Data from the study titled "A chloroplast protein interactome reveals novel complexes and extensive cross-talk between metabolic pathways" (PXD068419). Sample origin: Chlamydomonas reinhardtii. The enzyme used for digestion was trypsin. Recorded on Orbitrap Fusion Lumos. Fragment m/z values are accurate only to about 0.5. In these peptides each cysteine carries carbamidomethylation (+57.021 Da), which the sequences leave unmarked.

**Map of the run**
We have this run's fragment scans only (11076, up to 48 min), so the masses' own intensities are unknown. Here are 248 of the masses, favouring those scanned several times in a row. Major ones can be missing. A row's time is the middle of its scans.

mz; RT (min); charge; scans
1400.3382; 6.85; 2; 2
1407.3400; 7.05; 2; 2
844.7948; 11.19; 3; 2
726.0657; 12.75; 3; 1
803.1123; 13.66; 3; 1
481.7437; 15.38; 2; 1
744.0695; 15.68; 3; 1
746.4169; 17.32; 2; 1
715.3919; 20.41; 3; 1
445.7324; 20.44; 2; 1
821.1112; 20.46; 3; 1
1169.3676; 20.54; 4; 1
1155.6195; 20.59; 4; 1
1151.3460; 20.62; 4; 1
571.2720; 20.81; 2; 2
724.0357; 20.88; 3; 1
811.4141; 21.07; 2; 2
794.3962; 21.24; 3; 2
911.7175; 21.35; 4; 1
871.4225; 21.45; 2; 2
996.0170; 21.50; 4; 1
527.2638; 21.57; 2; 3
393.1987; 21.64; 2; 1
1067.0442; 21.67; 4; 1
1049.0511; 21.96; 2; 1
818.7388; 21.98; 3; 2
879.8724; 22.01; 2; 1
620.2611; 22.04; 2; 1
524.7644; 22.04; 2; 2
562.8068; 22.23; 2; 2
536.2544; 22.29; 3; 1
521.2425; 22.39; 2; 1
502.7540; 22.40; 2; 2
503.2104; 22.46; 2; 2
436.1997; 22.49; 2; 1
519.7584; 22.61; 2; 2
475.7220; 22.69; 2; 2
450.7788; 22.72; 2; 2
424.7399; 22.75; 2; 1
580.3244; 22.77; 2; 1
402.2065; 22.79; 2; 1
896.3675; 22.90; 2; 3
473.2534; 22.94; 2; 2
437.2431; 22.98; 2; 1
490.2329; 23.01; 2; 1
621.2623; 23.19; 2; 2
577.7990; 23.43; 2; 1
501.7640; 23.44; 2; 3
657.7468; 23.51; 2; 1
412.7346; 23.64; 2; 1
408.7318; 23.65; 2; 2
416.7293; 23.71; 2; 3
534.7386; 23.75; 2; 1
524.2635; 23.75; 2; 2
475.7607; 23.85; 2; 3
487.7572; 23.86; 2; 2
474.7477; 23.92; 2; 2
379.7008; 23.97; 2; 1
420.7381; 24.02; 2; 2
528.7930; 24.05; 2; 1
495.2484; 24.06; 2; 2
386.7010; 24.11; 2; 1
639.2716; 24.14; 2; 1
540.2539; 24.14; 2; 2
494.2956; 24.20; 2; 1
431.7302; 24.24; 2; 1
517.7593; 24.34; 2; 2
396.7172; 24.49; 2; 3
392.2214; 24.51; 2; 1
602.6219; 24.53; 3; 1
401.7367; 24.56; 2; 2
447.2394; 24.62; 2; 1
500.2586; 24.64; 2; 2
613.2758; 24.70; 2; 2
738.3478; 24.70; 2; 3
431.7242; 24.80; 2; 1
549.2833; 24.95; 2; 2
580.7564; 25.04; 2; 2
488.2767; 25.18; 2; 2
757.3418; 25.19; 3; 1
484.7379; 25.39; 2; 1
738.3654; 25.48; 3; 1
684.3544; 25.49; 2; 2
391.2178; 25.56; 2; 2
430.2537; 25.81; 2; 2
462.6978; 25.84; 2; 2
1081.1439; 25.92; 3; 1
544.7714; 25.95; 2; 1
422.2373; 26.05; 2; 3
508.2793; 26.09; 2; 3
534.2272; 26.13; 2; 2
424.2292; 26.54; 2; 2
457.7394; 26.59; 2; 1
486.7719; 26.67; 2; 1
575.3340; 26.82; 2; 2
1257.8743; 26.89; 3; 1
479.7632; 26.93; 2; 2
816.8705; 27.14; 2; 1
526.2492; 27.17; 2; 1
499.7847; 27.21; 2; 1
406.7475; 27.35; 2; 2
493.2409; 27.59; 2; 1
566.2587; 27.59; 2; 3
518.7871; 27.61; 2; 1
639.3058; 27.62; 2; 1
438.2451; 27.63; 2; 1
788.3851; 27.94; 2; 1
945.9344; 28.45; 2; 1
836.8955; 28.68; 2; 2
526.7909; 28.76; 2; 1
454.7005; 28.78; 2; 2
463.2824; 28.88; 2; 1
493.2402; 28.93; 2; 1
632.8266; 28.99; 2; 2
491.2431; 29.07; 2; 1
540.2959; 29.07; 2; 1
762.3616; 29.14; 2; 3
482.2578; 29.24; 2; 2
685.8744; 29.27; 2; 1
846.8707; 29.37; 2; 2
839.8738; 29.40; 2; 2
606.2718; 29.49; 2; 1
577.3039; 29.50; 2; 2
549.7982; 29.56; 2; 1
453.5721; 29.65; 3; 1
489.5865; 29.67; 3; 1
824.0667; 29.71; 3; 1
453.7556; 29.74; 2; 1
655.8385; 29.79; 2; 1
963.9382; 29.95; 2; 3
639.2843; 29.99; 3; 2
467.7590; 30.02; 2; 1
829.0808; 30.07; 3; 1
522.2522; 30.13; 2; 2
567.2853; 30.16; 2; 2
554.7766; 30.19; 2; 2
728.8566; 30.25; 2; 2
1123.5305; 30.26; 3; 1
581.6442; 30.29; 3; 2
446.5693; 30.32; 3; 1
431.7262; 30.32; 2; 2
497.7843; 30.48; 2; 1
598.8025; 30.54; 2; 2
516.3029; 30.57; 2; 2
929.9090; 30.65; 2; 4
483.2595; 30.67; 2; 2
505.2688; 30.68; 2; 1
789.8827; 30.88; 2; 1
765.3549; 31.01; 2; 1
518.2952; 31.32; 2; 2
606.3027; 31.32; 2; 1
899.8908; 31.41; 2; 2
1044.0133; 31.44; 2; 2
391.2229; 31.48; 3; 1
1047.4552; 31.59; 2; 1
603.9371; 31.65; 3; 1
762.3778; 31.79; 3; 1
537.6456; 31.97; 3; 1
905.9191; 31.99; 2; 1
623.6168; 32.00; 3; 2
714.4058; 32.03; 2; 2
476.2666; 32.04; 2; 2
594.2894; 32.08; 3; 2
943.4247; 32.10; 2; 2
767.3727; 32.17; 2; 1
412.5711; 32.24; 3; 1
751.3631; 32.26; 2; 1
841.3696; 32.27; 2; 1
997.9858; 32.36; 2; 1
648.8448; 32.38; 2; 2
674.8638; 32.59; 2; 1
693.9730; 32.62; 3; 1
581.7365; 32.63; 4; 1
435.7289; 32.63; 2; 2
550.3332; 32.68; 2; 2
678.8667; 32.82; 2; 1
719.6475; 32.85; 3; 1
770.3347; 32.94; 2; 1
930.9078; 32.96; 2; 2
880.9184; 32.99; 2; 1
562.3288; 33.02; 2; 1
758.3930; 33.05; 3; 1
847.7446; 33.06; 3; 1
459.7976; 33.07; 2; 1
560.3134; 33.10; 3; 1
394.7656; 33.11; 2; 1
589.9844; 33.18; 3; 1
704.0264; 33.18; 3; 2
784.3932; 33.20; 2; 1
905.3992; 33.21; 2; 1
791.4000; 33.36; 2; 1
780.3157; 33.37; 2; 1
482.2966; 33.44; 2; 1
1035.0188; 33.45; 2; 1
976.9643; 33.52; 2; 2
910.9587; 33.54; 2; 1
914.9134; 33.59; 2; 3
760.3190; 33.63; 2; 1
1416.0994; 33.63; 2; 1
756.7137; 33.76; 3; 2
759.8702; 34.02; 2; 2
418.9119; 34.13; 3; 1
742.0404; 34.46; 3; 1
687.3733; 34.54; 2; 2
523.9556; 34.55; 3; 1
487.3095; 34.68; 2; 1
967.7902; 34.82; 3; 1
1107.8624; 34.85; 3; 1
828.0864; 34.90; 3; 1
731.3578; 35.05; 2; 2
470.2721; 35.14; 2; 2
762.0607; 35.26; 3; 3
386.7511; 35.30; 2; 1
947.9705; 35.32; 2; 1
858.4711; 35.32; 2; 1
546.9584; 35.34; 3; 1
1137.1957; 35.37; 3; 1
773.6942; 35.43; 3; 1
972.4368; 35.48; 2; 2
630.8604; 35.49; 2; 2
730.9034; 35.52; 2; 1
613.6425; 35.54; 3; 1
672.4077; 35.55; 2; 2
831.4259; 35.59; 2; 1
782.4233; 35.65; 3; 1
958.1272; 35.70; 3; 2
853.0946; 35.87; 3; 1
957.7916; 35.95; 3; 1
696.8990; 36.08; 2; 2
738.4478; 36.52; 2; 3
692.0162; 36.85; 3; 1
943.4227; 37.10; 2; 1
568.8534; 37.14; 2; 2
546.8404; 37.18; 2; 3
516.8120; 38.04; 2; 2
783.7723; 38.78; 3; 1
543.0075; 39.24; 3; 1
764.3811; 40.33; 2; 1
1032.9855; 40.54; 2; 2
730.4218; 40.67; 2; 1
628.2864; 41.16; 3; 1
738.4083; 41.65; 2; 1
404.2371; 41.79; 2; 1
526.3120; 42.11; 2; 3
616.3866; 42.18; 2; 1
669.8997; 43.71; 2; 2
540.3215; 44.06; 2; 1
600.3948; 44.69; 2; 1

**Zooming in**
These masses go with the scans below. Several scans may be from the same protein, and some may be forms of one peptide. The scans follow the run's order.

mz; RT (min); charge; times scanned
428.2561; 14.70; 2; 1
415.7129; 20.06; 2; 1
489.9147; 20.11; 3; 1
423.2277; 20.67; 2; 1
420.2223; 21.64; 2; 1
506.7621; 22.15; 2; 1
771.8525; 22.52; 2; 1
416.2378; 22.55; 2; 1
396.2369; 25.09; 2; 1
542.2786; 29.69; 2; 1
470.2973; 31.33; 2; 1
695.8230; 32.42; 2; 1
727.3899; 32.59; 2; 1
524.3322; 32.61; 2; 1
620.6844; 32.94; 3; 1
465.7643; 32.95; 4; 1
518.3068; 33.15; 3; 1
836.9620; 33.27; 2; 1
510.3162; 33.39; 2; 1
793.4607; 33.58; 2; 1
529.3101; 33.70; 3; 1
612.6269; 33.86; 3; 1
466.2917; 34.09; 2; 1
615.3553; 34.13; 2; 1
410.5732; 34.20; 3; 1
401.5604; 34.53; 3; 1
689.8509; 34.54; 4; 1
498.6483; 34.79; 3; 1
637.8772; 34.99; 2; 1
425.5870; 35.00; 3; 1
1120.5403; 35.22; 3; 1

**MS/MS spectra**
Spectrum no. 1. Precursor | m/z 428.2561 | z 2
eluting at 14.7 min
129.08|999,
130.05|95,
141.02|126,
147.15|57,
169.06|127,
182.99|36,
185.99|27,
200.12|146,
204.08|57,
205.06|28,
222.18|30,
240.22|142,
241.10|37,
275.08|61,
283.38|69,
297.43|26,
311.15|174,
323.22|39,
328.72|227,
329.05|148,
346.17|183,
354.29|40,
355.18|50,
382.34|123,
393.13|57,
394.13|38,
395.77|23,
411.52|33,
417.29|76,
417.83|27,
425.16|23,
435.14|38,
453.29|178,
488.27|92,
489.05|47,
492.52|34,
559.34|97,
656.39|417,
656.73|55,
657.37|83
Peak assignments:
129.08  y1-H2O
656.39  y8
328.72  y8++
346.17  y4
200.12  b2
559.34  y7
488.27  y6
417.29  y5
275.08  y3
147.15  y1
204.08  y2
Call: AKPAAAAAGK 0.99
Protein: Large ribosomal subunit protein uL15/eL18 domain-containing protein (CHLRE_14g612450v5, A0A2K3CXF2)

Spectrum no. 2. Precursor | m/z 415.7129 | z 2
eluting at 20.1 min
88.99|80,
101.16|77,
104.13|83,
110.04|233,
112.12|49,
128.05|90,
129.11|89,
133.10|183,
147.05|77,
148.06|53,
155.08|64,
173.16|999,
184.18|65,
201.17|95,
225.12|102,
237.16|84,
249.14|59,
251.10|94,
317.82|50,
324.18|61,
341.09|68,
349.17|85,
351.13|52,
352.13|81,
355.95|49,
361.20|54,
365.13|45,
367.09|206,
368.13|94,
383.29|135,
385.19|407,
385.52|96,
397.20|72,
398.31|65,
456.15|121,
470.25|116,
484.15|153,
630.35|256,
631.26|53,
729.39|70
Peak assignments:
173.16  a2
630.35  y5
110.04  imm H
383.29  y3
470.25  y4
201.17  b2
147.05  y1
729.39  y6
184.18  b2-NH3
361.20  b3
631.26  y5 isotope
Call: TVCSHVK 0.95
Protein: Large ribosomal subunit protein uL6 alpha-beta domain-containing protein (CHLRE_12g494050v5, A8JDP4)

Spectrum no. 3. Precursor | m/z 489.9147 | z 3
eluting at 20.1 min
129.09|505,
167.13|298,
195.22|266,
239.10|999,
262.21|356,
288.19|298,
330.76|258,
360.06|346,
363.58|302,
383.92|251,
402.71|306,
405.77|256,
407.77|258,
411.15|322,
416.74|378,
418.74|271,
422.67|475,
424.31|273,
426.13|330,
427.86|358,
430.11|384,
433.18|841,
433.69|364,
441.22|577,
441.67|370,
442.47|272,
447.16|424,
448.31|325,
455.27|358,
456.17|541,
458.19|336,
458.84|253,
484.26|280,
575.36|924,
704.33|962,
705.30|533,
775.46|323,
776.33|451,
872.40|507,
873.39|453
Peak assignments:
239.10  b2
704.33  y6
575.36  y5
705.30  y6 isotope
872.40  y8
447.16  b8++
262.21  y2
775.46  y7
288.19  y5++
484.26  p-H2O+++
Call: THTKQPAEGQQSR 0.99
Protein: Uncharacterized protein (CHLRE_06g300800v5, A8INR7)

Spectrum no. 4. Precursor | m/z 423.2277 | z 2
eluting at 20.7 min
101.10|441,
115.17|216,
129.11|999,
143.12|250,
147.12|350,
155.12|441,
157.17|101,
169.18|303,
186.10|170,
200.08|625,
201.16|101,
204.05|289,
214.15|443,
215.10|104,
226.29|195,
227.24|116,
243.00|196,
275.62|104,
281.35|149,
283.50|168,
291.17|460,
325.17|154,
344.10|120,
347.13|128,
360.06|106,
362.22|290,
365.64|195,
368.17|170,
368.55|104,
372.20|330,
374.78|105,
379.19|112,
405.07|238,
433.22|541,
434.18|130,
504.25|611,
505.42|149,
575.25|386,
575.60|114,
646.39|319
Peak assignments:
129.11  b2
200.08  b3
504.25  y6
433.22  y5
291.17  y3
101.10  a2
575.25  y7
147.12  y1
646.39  y8
362.22  y4
204.05  y2
186.10  y2-H2O
505.42  y6 isotope
434.18  y5 isotope
Call: AGAAAAAASGK 0.99
Protein: Uncharacterized protein (CHLRE_13g566300v5, A0A2K3CZA9)

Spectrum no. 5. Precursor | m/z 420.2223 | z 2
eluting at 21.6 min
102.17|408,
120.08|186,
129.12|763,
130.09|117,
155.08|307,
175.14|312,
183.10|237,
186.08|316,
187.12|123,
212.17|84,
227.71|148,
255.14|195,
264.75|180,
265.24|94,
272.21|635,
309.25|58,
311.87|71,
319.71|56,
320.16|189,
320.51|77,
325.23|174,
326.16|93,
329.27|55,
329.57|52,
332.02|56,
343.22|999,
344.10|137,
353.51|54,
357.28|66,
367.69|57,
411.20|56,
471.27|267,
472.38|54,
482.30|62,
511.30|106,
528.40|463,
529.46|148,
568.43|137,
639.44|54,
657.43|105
Peak assignments:
343.22  y3
272.21  y2
528.40  y5
175.14  y1
155.08  a2
471.27  y4
183.10  b2
255.14  y2-NH3
320.16  y6-H2O++
264.75  y5++
325.23  y3-H2O
529.46  y5 isotope
568.43  b6
511.30  y5-NH3
657.43  y6
411.20  p-H2O++
329.27  y6++
639.44  y6-H2O
472.38  y4 isotope
Call: (-17.03)-QAEGKAPR 0.99
Protein: Uncharacterized protein (CHLRE_01g011000v5, A8HP90)

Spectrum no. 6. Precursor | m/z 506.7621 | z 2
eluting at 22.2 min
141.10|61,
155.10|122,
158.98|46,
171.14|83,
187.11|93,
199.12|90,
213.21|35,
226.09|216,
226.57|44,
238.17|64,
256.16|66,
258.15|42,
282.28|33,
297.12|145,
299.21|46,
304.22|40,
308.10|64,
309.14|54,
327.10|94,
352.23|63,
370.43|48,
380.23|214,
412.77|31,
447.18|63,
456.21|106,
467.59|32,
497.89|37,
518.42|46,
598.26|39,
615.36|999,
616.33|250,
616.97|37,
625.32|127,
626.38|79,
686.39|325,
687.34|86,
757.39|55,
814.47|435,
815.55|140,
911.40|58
Peak assignments:
615.36  y7
814.47  y10
686.39  y8
616.33  y7 isotope
380.23  b5-H2O
815.55  y10 isotope
456.21  y11++
327.10  b4
199.12  b2
687.34  y8 isotope
171.14  a2
256.16  b3
238.17  b3-H2O
308.10  y7++
447.18  y5
911.40  y11
757.39  y9
299.21  a4
518.42  y6
598.26  y7-NH3
497.89  p-H2O++
Call: TPGAAPAGASGR 0.99
Protein: Uncharacterized protein (CHLRE_13g566300v5, A0A2K3CZA9)

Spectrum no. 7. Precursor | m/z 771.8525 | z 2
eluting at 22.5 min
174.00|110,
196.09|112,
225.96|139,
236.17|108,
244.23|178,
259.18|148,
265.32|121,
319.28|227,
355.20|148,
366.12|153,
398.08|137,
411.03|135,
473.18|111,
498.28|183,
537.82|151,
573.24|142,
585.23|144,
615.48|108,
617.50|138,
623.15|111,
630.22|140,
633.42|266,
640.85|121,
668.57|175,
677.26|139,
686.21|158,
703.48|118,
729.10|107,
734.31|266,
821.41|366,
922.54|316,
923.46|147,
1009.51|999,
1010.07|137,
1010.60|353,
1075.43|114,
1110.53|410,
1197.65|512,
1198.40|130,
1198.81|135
Peak assignments:
1009.51  y10
1197.65  y12
1110.53  y11
821.41  y8
922.54  y9
633.42  y6
319.28  y3
244.23  y2-H2O
259.18  b4
923.46  y9 isotope
174.00  a3
615.48  y6-H2O
Call: GGSGSSTSTSTSNLGSR 0.99
Protein: Uncharacterized protein (CHLRE_13g566300v5, A0A2K3CZA9)

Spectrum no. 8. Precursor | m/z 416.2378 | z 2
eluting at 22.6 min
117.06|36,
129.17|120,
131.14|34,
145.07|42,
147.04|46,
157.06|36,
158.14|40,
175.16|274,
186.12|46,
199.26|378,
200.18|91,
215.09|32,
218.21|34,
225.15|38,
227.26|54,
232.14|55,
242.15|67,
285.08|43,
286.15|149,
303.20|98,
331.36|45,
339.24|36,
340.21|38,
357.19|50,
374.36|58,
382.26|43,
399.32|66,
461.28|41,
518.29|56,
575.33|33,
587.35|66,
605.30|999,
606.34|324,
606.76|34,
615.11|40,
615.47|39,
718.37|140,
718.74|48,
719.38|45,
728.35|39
Peak assignments:
605.30  y7
199.26  a2
606.34  y7 isotope
175.16  y1
286.15  a3 or y3-NH3
718.37  y8
303.20  y3
587.35  y7-H2O
374.36  y4
518.29  y6
232.14  y2
227.26  b2
357.19  y4-NH3
461.28  y5
158.14  y1-NH3
157.06  y1-H2O
215.09  y2-NH3
Call: IISGSAAGR 0.99
Protein: Uncharacterized protein (CHLRE_13g566300v5, A0A2K3CZA9)

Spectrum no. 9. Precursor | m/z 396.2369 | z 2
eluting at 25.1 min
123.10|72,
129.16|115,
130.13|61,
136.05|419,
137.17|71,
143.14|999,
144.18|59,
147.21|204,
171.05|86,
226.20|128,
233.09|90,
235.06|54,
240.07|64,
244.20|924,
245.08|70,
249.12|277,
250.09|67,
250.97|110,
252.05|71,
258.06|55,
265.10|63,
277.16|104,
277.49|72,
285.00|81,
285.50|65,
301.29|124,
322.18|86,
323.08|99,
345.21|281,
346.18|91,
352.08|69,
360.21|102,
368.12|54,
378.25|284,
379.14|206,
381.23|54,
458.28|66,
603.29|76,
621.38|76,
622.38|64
Peak assignments:
143.14  a2
244.20  y2
136.05  imm Y
345.21  y3
147.21  y1
226.20  y2-H2O
129.16  y1-H2O
171.05  b2
621.38  y5
603.29  y5-H2O
458.28  y4
Call: AVYITPK 0.90
Protein: tRNA (adenine(58)-N(1))-methyltransferase (CHLRE_05g244236v5, A0A2K3DSA0)

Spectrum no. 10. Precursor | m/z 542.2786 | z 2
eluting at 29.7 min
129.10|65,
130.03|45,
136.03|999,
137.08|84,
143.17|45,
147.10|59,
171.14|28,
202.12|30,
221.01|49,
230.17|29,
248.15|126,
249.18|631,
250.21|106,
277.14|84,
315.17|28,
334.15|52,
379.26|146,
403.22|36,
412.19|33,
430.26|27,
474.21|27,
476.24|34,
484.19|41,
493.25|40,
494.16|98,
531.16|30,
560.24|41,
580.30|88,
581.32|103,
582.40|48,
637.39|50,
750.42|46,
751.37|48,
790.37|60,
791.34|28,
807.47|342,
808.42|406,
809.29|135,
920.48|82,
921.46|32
Peak assignments:
249.18  a2
808.42  a8
807.47  y8
379.26  y3
248.15  y2
580.30  y5
277.14  b2
920.48  y9
129.10  y1-H2O
790.37  y8-NH3
147.10  y1
334.15  b3
750.42  y7
493.25  y4
921.46  y9 isotope
230.17  y2-H2O
791.34  y8-NH3 isotope
Call: YLGGISNMTK 0.99
Protein: Small ribosomal subunit protein uS2c (rps2, A0A218N8X3)

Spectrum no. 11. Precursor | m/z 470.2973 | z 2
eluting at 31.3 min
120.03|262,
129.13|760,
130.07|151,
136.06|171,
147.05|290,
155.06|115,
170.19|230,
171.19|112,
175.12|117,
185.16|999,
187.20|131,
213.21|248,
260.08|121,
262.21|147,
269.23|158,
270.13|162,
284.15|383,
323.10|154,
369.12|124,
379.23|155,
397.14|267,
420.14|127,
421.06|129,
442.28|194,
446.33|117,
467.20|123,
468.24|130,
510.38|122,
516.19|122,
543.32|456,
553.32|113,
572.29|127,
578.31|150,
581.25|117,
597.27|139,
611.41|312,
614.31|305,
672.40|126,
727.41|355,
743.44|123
Peak assignments:
185.16  a2
129.13  y1-H2O
543.32  y5
284.15  b3
727.41  y7
147.05  y1
213.21  b2
379.23  b4-H2O
260.08  y2
446.33  y4
Call: VLAIPEGLK 0.99
Protein: Large ribosomal subunit protein uL6 alpha-beta domain-containing protein (CHLRE_09g415950v5, A8J503)

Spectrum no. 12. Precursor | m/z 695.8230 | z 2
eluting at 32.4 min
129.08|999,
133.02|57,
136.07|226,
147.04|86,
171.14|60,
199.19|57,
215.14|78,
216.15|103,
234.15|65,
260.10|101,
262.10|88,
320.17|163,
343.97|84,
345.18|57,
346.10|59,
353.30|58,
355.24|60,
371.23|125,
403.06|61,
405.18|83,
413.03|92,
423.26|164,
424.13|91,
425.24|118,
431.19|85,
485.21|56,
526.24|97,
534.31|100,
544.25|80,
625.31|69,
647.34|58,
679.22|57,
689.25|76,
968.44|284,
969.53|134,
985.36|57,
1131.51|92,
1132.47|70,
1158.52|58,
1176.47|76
Peak assignments:
129.08  y1-H2O
968.44  y8
136.07  imm Y
423.26  b3
969.53  y8 isotope
425.24  y3
260.10  b2
1131.51  y9
262.10  y2
147.04  y1
405.18  b3-H2O
1132.47  y9 isotope
625.31  y5
485.21  y8++
Call: MKYPMDSIYDK 0.99
Protein: Small ribosomal subunit protein uS2c (rps2, A0A218N8X3)

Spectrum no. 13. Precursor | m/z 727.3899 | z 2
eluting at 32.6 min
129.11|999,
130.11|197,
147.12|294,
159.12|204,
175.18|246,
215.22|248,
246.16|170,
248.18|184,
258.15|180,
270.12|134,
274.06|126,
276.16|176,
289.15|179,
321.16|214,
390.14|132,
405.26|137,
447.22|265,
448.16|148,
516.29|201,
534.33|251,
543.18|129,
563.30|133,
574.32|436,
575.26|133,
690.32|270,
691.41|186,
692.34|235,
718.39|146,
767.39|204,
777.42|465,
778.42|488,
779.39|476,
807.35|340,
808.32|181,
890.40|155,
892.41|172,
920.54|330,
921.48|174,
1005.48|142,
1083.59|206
Relative to scan 10, this peptide measures about 370.22 Da heavier. Recurring here: that scan's y1, y2, y8 and y9.
Peak assignments:
129.11  y1-H2O
807.35  y8
920.54  y9
147.12  y1
534.33  b4
215.22  a2
1083.59  y10
516.29  b4-H2O
248.18  y2
808.32  y8 isotope
921.48  y9 isotope
718.39  p-H2O++
563.30  y5-NH3
Call: LEKYLGGISNMTK 0.90
Protein: Small ribosomal subunit protein uS2c (rps2, A0A218N8X3)

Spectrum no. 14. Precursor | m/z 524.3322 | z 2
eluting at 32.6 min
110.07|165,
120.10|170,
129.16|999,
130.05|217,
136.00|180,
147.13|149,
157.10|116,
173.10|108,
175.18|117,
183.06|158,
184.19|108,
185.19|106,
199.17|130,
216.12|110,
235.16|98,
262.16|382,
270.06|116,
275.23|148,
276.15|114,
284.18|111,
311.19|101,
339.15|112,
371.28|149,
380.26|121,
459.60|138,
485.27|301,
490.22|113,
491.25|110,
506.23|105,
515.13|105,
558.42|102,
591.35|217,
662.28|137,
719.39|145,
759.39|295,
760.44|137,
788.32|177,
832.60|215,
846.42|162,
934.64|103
Peak assignments:
129.16  y1-H2O
485.27  y4
832.60  y7
136.00  imm Y
147.13  y1
371.28  y3-NH3
275.23  y2
719.39  y6
199.17  b2-NH3
216.12  b2
311.19  b3-H2O
Call: SKLAYPIKK 0.99
Protein: Uncharacterized protein (CHLRE_12g520600v5, A8J5Y7)

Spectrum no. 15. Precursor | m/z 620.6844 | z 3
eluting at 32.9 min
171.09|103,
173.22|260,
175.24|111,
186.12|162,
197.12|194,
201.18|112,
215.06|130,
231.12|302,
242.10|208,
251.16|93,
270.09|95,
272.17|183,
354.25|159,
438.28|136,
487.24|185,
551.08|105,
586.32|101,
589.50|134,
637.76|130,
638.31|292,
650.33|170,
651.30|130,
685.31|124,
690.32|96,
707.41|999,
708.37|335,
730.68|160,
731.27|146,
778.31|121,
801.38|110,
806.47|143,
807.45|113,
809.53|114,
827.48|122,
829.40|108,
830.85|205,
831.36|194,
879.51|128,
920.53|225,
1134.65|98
Peak assignments:
707.41  y6
708.37  y6 isotope
920.53  y8
242.10  b3
487.24  y4
272.17  y2
650.33  y5
354.25  y6++
731.27  b15++
806.47  y7
827.48  b9
175.24  y1
1134.65  y10
690.32  y6-NH3
Call: AAVAGKDLTLNVGYSKPR 0.99
Protein: Large ribosomal subunit protein uL6 alpha-beta domain-containing protein (CHLRE_09g415950v5, A8J503)

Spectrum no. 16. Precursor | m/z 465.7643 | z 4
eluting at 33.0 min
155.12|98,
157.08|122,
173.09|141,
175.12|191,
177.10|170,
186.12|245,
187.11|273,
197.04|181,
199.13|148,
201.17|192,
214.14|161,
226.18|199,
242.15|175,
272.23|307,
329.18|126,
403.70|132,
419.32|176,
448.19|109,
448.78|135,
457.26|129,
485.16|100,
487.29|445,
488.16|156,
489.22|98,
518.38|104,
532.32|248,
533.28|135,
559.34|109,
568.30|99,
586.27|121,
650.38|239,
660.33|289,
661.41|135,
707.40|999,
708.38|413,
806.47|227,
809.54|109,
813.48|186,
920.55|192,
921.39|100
The same neutral mass as scan 15, in a different charge state and at about the same time. The peaks in common include scan 15's b3, y1, y2, y4, y5, y6, y7 and y8.
Peak assignments:
707.40  y6
487.29  y4
708.38  y6 isotope
272.23  y2
650.38  y5
806.47  y7
920.55  y8
175.12  y1
242.15  b3
214.14  a3
488.16  y4 isotope
403.70  y7++
157.08  y1-H2O or b4++
921.39  y8 isotope
568.30  y10++ or b12-H2O++
Call: AAVAGKDLTLNVGYSKPR 0.99
Protein: Large ribosomal subunit protein uL6 alpha-beta domain-containing protein (CHLRE_09g415950v5, A8J503)

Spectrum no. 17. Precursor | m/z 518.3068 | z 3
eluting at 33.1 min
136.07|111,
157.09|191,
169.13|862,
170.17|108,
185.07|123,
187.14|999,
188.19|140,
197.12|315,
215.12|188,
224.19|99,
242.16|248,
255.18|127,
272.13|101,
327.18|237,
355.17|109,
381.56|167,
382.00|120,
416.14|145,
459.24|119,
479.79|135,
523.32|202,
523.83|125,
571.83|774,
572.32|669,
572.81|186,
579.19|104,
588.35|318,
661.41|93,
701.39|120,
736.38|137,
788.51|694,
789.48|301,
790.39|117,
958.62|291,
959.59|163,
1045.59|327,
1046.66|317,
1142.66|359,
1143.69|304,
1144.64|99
Peak assignments:
187.14  a2
571.83  y11++
788.51  y7
1142.66  y11
1045.59  y10
588.35  y5
197.12  b2-H2O
1143.69  y11 isotope
789.48  y7 isotope
958.62  y9
327.18  b7++
523.32  y10++
157.09  y1-H2O
215.12  b2
381.56  y11+++
959.59  y9 isotope
479.79  y9++
701.39  y6
459.24  y4
Call: TLPVPSGISIEVKGR 0.99
Protein: Large ribosomal subunit protein uL6 alpha-beta domain-containing protein (CHLRE_12g494050v5, A8JDP4)

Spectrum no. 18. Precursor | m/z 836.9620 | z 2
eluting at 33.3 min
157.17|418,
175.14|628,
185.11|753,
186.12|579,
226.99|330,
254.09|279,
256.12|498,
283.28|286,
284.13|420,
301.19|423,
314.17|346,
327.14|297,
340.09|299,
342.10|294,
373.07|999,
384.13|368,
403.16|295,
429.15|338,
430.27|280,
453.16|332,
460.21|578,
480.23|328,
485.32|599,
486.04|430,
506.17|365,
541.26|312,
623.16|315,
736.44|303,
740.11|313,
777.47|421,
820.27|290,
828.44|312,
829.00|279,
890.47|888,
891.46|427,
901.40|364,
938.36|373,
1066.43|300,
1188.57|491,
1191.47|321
Peak assignments:
373.07  y3
185.11  b2
485.32  b5
460.21  y4
1188.57  y10
157.17  a2
623.16  y5
736.44  y6
342.10  a4
Call: ALGKDPEIILYSPEK 0.85
Protein: NAD-dependent epimerase/dehydratase domain-containing protein (CHLRE_10g440050v5, A8IIK4)

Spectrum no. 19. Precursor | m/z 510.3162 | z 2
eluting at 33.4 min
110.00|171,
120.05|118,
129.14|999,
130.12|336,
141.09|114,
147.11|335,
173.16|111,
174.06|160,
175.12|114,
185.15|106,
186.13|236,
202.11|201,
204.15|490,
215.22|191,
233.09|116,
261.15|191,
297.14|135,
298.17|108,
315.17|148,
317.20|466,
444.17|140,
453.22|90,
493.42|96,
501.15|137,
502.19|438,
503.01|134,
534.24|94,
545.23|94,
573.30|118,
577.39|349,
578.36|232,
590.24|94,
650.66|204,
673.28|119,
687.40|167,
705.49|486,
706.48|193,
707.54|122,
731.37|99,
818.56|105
Peak assignments:
129.14  y1-H2O
204.15  y2
705.49  y6
317.20  y3
502.19  p-NH3++
577.39  y5
147.11  y1
186.13  y2-H2O
202.11  b2
706.48  y6 isotope
174.06  a2
315.17  b3
297.14  b3-H2O
573.30  b5-NH3
120.05  imm F
185.15  b2-NH3
818.56  y7
590.24  b5
453.22  y8++
Call: NSIKFILGK 0.99
Protein: Small ribosomal subunit protein uS2c (rps2, A0A218N8X3)

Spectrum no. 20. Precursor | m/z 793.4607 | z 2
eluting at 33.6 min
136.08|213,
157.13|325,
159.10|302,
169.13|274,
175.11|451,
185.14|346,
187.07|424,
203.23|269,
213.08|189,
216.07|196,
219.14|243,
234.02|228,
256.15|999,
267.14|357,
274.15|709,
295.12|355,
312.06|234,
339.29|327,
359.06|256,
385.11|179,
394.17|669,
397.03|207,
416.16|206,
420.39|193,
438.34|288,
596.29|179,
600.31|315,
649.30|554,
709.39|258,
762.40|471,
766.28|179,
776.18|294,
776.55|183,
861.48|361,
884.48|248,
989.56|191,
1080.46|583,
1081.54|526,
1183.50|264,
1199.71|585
Peak assignments:
256.15  b3-H2O
274.15  b3
1199.71  y12
649.30  y7
762.40  y8
187.07  b2
861.48  y9
600.31  y12++
159.10  a2
169.13  b2-H2O
234.02  y2
416.16  y4-H2O
216.07  y2-H2O
989.56  y10
Call: DASLPLKVLGTGSLSK 0.99
Protein: Large ribosomal subunit protein uL15/eL18 domain-containing protein (CHLRE_14g612450v5, A0A2K3CXF2)

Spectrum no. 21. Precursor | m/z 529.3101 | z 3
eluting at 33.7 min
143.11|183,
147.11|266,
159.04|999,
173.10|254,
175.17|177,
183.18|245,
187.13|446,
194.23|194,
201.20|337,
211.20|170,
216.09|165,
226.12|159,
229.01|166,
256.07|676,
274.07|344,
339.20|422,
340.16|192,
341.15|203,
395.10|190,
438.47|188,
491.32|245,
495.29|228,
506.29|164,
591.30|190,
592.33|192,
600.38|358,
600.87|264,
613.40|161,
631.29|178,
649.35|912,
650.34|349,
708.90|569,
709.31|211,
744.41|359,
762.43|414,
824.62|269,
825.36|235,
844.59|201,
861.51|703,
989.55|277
The same neutral mass as scan 20, in a different charge state and at about the same time. The peaks in common include that scan's b2, b3, y7, y8, y9, y10 and y12++.
Peak assignments:
159.04  a2
649.35  y7
861.51  y9
256.07  b3-H2O
187.13  b2
762.43  y8
600.38  y12++
650.34  y7 isotope
274.07  b3
989.55  y10
824.62  b8
147.11  y1
491.32  y5
495.29  y10++
194.23  b4++
592.33  y6
438.47  y13+++
631.29  y7-H2O
216.09  y2-H2O
Call: DASLPLKVLGTGSLSK 0.99
Protein: Large ribosomal subunit protein uL15/eL18 domain-containing protein (CHLRE_14g612450v5, A0A2K3CXF2)

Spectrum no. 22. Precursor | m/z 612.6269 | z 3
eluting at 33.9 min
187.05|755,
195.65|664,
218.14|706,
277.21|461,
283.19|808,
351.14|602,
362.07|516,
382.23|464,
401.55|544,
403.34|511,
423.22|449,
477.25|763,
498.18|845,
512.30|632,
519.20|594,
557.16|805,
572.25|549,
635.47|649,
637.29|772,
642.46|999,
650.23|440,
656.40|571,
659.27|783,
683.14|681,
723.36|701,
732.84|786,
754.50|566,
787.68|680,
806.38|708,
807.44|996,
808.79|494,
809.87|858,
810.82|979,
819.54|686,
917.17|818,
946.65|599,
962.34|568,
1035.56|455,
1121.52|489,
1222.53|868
Peak assignments: none made
Call: not identified

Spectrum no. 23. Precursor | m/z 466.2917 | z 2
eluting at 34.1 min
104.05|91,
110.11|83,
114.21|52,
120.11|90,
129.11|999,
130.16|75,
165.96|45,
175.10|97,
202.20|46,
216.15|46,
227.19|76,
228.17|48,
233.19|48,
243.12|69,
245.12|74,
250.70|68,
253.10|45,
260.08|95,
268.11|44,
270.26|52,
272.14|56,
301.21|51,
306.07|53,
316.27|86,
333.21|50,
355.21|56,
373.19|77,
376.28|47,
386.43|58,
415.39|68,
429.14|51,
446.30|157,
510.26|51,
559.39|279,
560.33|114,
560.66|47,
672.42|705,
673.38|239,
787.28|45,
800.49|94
Peak assignments:
672.42  y6
559.39  y5
673.38  y6 isotope
446.30  y4
560.33  y5 isotope
175.10  y1
260.08  b2
800.49  y7
373.19  b3
245.12  y2-NH3
243.12  b2-NH3
355.21  b3-H2O
429.14  y4-NH3
333.21  y3
Call: MKLLLASR 0.98
Protein: Large ribosomal subunit protein uL6 alpha-beta domain-containing protein (CHLRE_12g494050v5, A8JDP4)

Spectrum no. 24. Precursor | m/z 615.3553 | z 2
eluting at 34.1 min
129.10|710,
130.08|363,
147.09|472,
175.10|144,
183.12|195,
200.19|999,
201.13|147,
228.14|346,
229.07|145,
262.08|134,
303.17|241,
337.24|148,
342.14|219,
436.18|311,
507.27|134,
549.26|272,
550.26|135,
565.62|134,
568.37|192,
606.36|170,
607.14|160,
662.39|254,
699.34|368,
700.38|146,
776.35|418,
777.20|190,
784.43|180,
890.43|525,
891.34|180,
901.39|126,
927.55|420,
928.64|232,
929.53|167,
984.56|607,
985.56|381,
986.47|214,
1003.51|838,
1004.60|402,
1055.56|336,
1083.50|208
Peak assignments:
129.10  y1-H2O
984.56  b9
147.09  y1
927.55  b8
776.35  y7
985.56  b9 isotope
699.34  b6
228.14  a2
662.39  y6
303.17  y3
928.64  b8 isotope
1083.50  b10
568.37  b5
777.20  y7 isotope
784.43  a7
606.36  p-H2O++
337.24  b3-H2O
700.38  b6 isotope
Call: VRVVNMLDGVK 0.99
Protein: Large ribosomal subunit protein uL6 alpha-beta domain-containing protein (CHLRE_12g494050v5, A8JDP4)

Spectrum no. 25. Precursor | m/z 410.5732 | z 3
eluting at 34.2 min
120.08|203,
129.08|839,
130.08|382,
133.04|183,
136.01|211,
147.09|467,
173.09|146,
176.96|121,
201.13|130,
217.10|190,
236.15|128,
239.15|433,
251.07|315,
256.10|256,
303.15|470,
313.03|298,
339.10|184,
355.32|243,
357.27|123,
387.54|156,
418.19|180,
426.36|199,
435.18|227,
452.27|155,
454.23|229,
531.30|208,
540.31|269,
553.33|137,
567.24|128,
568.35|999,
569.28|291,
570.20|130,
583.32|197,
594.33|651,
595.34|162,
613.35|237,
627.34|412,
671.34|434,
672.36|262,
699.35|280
The same neutral mass as scan 24, in a different charge state and at about the same time. Recurring here: scan 24's b5, b6, y1 and y3.
Peak assignments:
568.35  b5
129.08  y1-H2O or b2++
303.15  y3
147.09  y1
239.15  b2-NH3
569.28  b5 isotope
699.35  b6
256.10  b2
355.32  b3
454.23  b4
531.30  y5
418.19  y4
Call: VRVVNMLDGVK 0.99
Protein: Large ribosomal subunit protein uL6 alpha-beta domain-containing protein (CHLRE_12g494050v5, A8JDP4)

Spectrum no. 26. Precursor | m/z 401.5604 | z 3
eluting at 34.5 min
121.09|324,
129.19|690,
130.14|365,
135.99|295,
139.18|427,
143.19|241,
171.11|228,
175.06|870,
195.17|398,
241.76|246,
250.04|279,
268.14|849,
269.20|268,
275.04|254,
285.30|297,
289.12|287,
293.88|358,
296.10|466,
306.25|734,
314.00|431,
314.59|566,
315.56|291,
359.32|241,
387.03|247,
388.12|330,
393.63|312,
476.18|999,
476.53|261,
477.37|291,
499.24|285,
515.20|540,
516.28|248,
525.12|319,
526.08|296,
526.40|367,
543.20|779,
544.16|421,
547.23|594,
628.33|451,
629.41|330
Peak assignments:
476.18  y4
175.06  y1
543.20  b4
306.25  y2
547.23  y5
515.20  b9++ or a4
285.30  b2
289.12  y2-NH3
143.19  b2++
Call: KREELAGLMR 0.98
Protein: 60S ribosomal protein L36 (CHLRE_12g484050v5, A8JHU2)

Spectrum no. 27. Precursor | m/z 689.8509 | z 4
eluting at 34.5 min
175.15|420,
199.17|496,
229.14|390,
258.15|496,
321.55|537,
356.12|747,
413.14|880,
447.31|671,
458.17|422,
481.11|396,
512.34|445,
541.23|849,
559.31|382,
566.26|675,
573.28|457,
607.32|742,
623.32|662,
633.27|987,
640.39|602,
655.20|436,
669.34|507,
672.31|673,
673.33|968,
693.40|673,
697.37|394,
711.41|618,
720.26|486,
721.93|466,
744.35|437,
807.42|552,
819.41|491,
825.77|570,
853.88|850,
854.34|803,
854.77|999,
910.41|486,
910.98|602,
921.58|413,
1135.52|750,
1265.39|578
Peak assignments:
853.88  y14++
541.23  b5
1135.52  y9
711.41  b7
640.39  b6
825.77  y13++
819.41  y6
720.26  y5
910.41  y15++
Call: QIANNVAIIIGQQEEMNAVRECQK 0.90
Protein: Small ribosomal subunit protein uS2c (rps2, A0A218N8X3)

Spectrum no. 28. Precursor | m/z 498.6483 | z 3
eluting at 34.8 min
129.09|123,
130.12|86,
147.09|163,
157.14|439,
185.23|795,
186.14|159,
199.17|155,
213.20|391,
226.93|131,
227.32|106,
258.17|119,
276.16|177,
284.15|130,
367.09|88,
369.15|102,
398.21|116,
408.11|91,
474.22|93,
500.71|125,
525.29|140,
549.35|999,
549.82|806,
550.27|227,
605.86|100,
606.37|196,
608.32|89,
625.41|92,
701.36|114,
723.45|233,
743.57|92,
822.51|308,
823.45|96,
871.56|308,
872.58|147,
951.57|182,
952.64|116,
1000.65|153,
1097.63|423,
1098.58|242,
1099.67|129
Compared with scan 11, the neutral mass is about 554.34 Da heavier. Recurring here: that scan's b2, b3 and y1. Shifted by that mass: scan 11's y4 to 1000.65 (y9 here), y5 to 1097.63 (y10 here).
Peak assignments:
549.35  y10++
185.23  a2
1097.63  y10
213.20  b2
871.56  y8
1098.58  y10 isotope
276.16  y2
147.09  y1
199.17  b4++
1000.65  y9
872.58  y8 isotope
284.15  b3
500.71  y9++
129.09  y1-H2O
258.17  y2-H2O
701.36  y6
605.86  y11++
474.22  y4
408.11  y7++
Call: VLAIPEGLKVVVEK 0.99
Protein: Large ribosomal subunit protein uL6 alpha-beta domain-containing protein (CHLRE_09g415950v5, A8J503)

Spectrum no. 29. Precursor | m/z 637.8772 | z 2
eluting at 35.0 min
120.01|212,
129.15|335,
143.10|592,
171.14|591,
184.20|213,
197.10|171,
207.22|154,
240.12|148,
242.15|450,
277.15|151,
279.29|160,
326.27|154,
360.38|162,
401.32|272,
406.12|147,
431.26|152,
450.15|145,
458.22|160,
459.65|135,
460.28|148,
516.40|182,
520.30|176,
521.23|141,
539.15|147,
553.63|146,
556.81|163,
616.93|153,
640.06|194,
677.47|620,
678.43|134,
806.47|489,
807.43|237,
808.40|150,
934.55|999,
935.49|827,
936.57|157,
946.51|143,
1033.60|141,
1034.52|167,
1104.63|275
Peak assignments:
934.55  y7
677.47  y5
143.10  a2
171.14  b2
806.47  y6
242.15  b3
1104.63  y9
401.32  y3
807.43  y6 isotope
120.01  imm F
1033.60  y8
678.43  y5 isotope
Call: GLAVKEFELIR 0.99
Protein: Uncharacterized protein (CHLRE_01g027000v5, A8HQ81)

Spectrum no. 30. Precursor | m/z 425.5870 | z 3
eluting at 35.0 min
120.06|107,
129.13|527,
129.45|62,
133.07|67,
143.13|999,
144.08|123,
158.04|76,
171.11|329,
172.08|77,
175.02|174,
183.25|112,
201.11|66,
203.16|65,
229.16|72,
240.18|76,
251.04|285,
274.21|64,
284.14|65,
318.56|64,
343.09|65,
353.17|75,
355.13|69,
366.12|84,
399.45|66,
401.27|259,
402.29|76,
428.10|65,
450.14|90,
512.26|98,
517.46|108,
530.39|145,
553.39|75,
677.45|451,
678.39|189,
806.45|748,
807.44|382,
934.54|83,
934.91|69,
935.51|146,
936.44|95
The same neutral mass as scan 29, at another charge and at about the same time. Shared peaks include that scan's b2, y3, y5, y6 and y7.
Peak assignments:
143.13  a2
806.45  y6
677.45  y5
807.44  y6 isotope
171.11  b2
401.27  y3
678.39  y5 isotope
175.02  y1
530.39  y4
517.46  y8++
120.06  imm F
512.26  y4-H2O
934.54  y7
402.29  y3 isotope
158.04  y1-NH3
201.11  y3++
Call: GLAVKEFELIR 0.99
Protein: Uncharacterized protein (CHLRE_01g027000v5, A8HQ81)

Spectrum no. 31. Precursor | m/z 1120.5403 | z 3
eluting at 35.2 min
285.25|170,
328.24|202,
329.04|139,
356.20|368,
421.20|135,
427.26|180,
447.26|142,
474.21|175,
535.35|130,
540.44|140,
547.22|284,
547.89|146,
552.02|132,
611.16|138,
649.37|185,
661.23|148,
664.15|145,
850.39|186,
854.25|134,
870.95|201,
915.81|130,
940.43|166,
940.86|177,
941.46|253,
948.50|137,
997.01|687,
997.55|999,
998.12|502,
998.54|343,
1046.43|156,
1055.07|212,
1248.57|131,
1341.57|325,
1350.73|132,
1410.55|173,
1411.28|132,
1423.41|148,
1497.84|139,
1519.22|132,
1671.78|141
Peak assignments:
997.01  y20++
356.20  b5
1341.57  y26++
328.24  a5
649.37  a8
427.26  b6
940.86  y27+++
1410.55  y27++
285.25  b4
540.44  b7
948.50  y19++
Call: AAAAAALHNDDDDDPLAFLNEDAPRPAAAAAAAR isolated at M+1 0.55
Protein: Uncharacterized protein (CHLRE_13g566300v5, A0A2K3CZA9), if the peptide is right

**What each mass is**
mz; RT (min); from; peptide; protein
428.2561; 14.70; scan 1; AKPAAAAAGK; Large ribosomal subunit protein uL15/eL18 domain-containing protein (A0A2K3CXF2)
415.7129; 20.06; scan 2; TVCSHVK; Large ribosomal subunit protein uL6 alpha-beta domain-containing protein (A8JDP4)
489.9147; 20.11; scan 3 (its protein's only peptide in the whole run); THTKQPAEGQQSR; Uncharacterized protein (A8INR7) (rests on one peptide)
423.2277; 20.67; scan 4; AGAAAAAASGK; Uncharacterized protein (A0A2K3CZA9)
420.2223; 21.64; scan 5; (-17.03)-QAEGKAPR; Uncharacterized protein (A8HP90)
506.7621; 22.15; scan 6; TPGAAPAGASGR; Uncharacterized protein (A0A2K3CZA9)
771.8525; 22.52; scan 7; GGSGSSTSTSTSNLGSR; Uncharacterized protein (A0A2K3CZA9)
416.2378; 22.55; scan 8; IISGSAAGR; Uncharacterized protein (A0A2K3CZA9)
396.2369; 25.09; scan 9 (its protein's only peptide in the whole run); AVYITPK; tRNA (adenine(58)-N(1))-methyltransferase (A0A2K3DSA0) (rests on one peptide)
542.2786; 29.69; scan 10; YLGGISNMTK; rps2
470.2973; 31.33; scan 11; VLAIPEGLK; Large ribosomal subunit protein uL6 alpha-beta domain-containing protein (A8J503)
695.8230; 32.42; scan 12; MKYPMDSIYDK; rps2
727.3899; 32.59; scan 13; LEKYLGGISNMTK; rps2
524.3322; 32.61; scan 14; SKLAYPIKK; Uncharacterized protein (A8J5Y7)
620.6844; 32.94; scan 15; AAVAGKDLTLNVGYSKPR; Large ribosomal subunit protein uL6 alpha-beta domain-containing protein (A8J503)
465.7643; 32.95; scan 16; AAVAGKDLTLNVGYSKPR; Large ribosomal subunit protein uL6 alpha-beta domain-containing protein (A8J503)
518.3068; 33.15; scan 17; TLPVPSGISIEVKGR; Large ribosomal subunit protein uL6 alpha-beta domain-containing protein (A8JDP4)
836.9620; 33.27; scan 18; ALGKDPEIILYSPEK; NAD-dependent epimerase/dehydratase domain-containing protein (A8IIK4)
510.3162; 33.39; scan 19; NSIKFILGK; rps2
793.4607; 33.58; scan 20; DASLPLKVLGTGSLSK; Large ribosomal subunit protein uL15/eL18 domain-containing protein (A0A2K3CXF2)
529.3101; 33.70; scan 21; DASLPLKVLGTGSLSK; Large ribosomal subunit protein uL15/eL18 domain-containing protein (A0A2K3CXF2)
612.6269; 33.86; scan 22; unknown; -
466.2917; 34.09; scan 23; MKLLLASR; Large ribosomal subunit protein uL6 alpha-beta domain-containing protein (A8JDP4)
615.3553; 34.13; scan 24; VRVVNMLDGVK; Large ribosomal subunit protein uL6 alpha-beta domain-containing protein (A8JDP4)
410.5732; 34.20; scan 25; VRVVNMLDGVK; Large ribosomal subunit protein uL6 alpha-beta domain-containing protein (A8JDP4)
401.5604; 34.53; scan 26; KREELAGLMR; 60S ribosomal protein L36 (A8JHU2)
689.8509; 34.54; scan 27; QIANNVAIIIGQQEEMNAVRECQK; rps2
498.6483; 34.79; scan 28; VLAIPEGLKVVVEK; Large ribosomal subunit protein uL6 alpha-beta domain-containing protein (A8J503)
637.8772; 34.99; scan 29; GLAVKEFELIR; Uncharacterized protein (A8HQ81)
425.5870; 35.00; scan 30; GLAVKEFELIR; Uncharacterized protein (A8HQ81)
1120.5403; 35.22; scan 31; AAAAAALHNDDDDDPLAFLNEDAPRPAAAAAAAR isolated at M+1 (uncertain); Uncharacterized protein (A0A2K3CZA9), if the peptide is right

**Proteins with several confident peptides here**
- Scans 1, 20 and 21: 2 peptides of Large ribosomal subunit protein uL15/eL18 domain-containing protein (CHLRE_14g612450v5, A0A2K3CXF2). These scans cover residues 143-158 and 235-244 of its 246 residues.
- Scans 2, 17, 23, 24 and 25: 4 peptides of Large ribosomal subunit protein uL6 alpha-beta domain-containing protein (CHLRE_12g494050v5, A8JDP4). These scans cover residues 1-23, 73-79 and 124-134 of its 191 residues.
- Scans 4, 6, 7 and 8: 4 peptides of Uncharacterized protein (CHLRE_13g566300v5, A0A2K3CZA9). These scans cover residues 68-84, 303-314, 463-473 and 554-562 of its 774 residues. Scan 31 may belong here too.
- Scans 10, 12, 13, 19 and 27: 5 peptides of Small ribosomal subunit protein uS2c (rps2, A0A218N8X3). These scans cover residues 780-790, 810-822, 827-850 and 880-888 of its 910 residues.
- Scans 11, 15, 16 and 28: 3 peptides of Large ribosomal subunit protein uL6 alpha-beta domain-containing protein (CHLRE_09g415950v5, A8J503). These scans cover residues 121-152 of its 207 residues.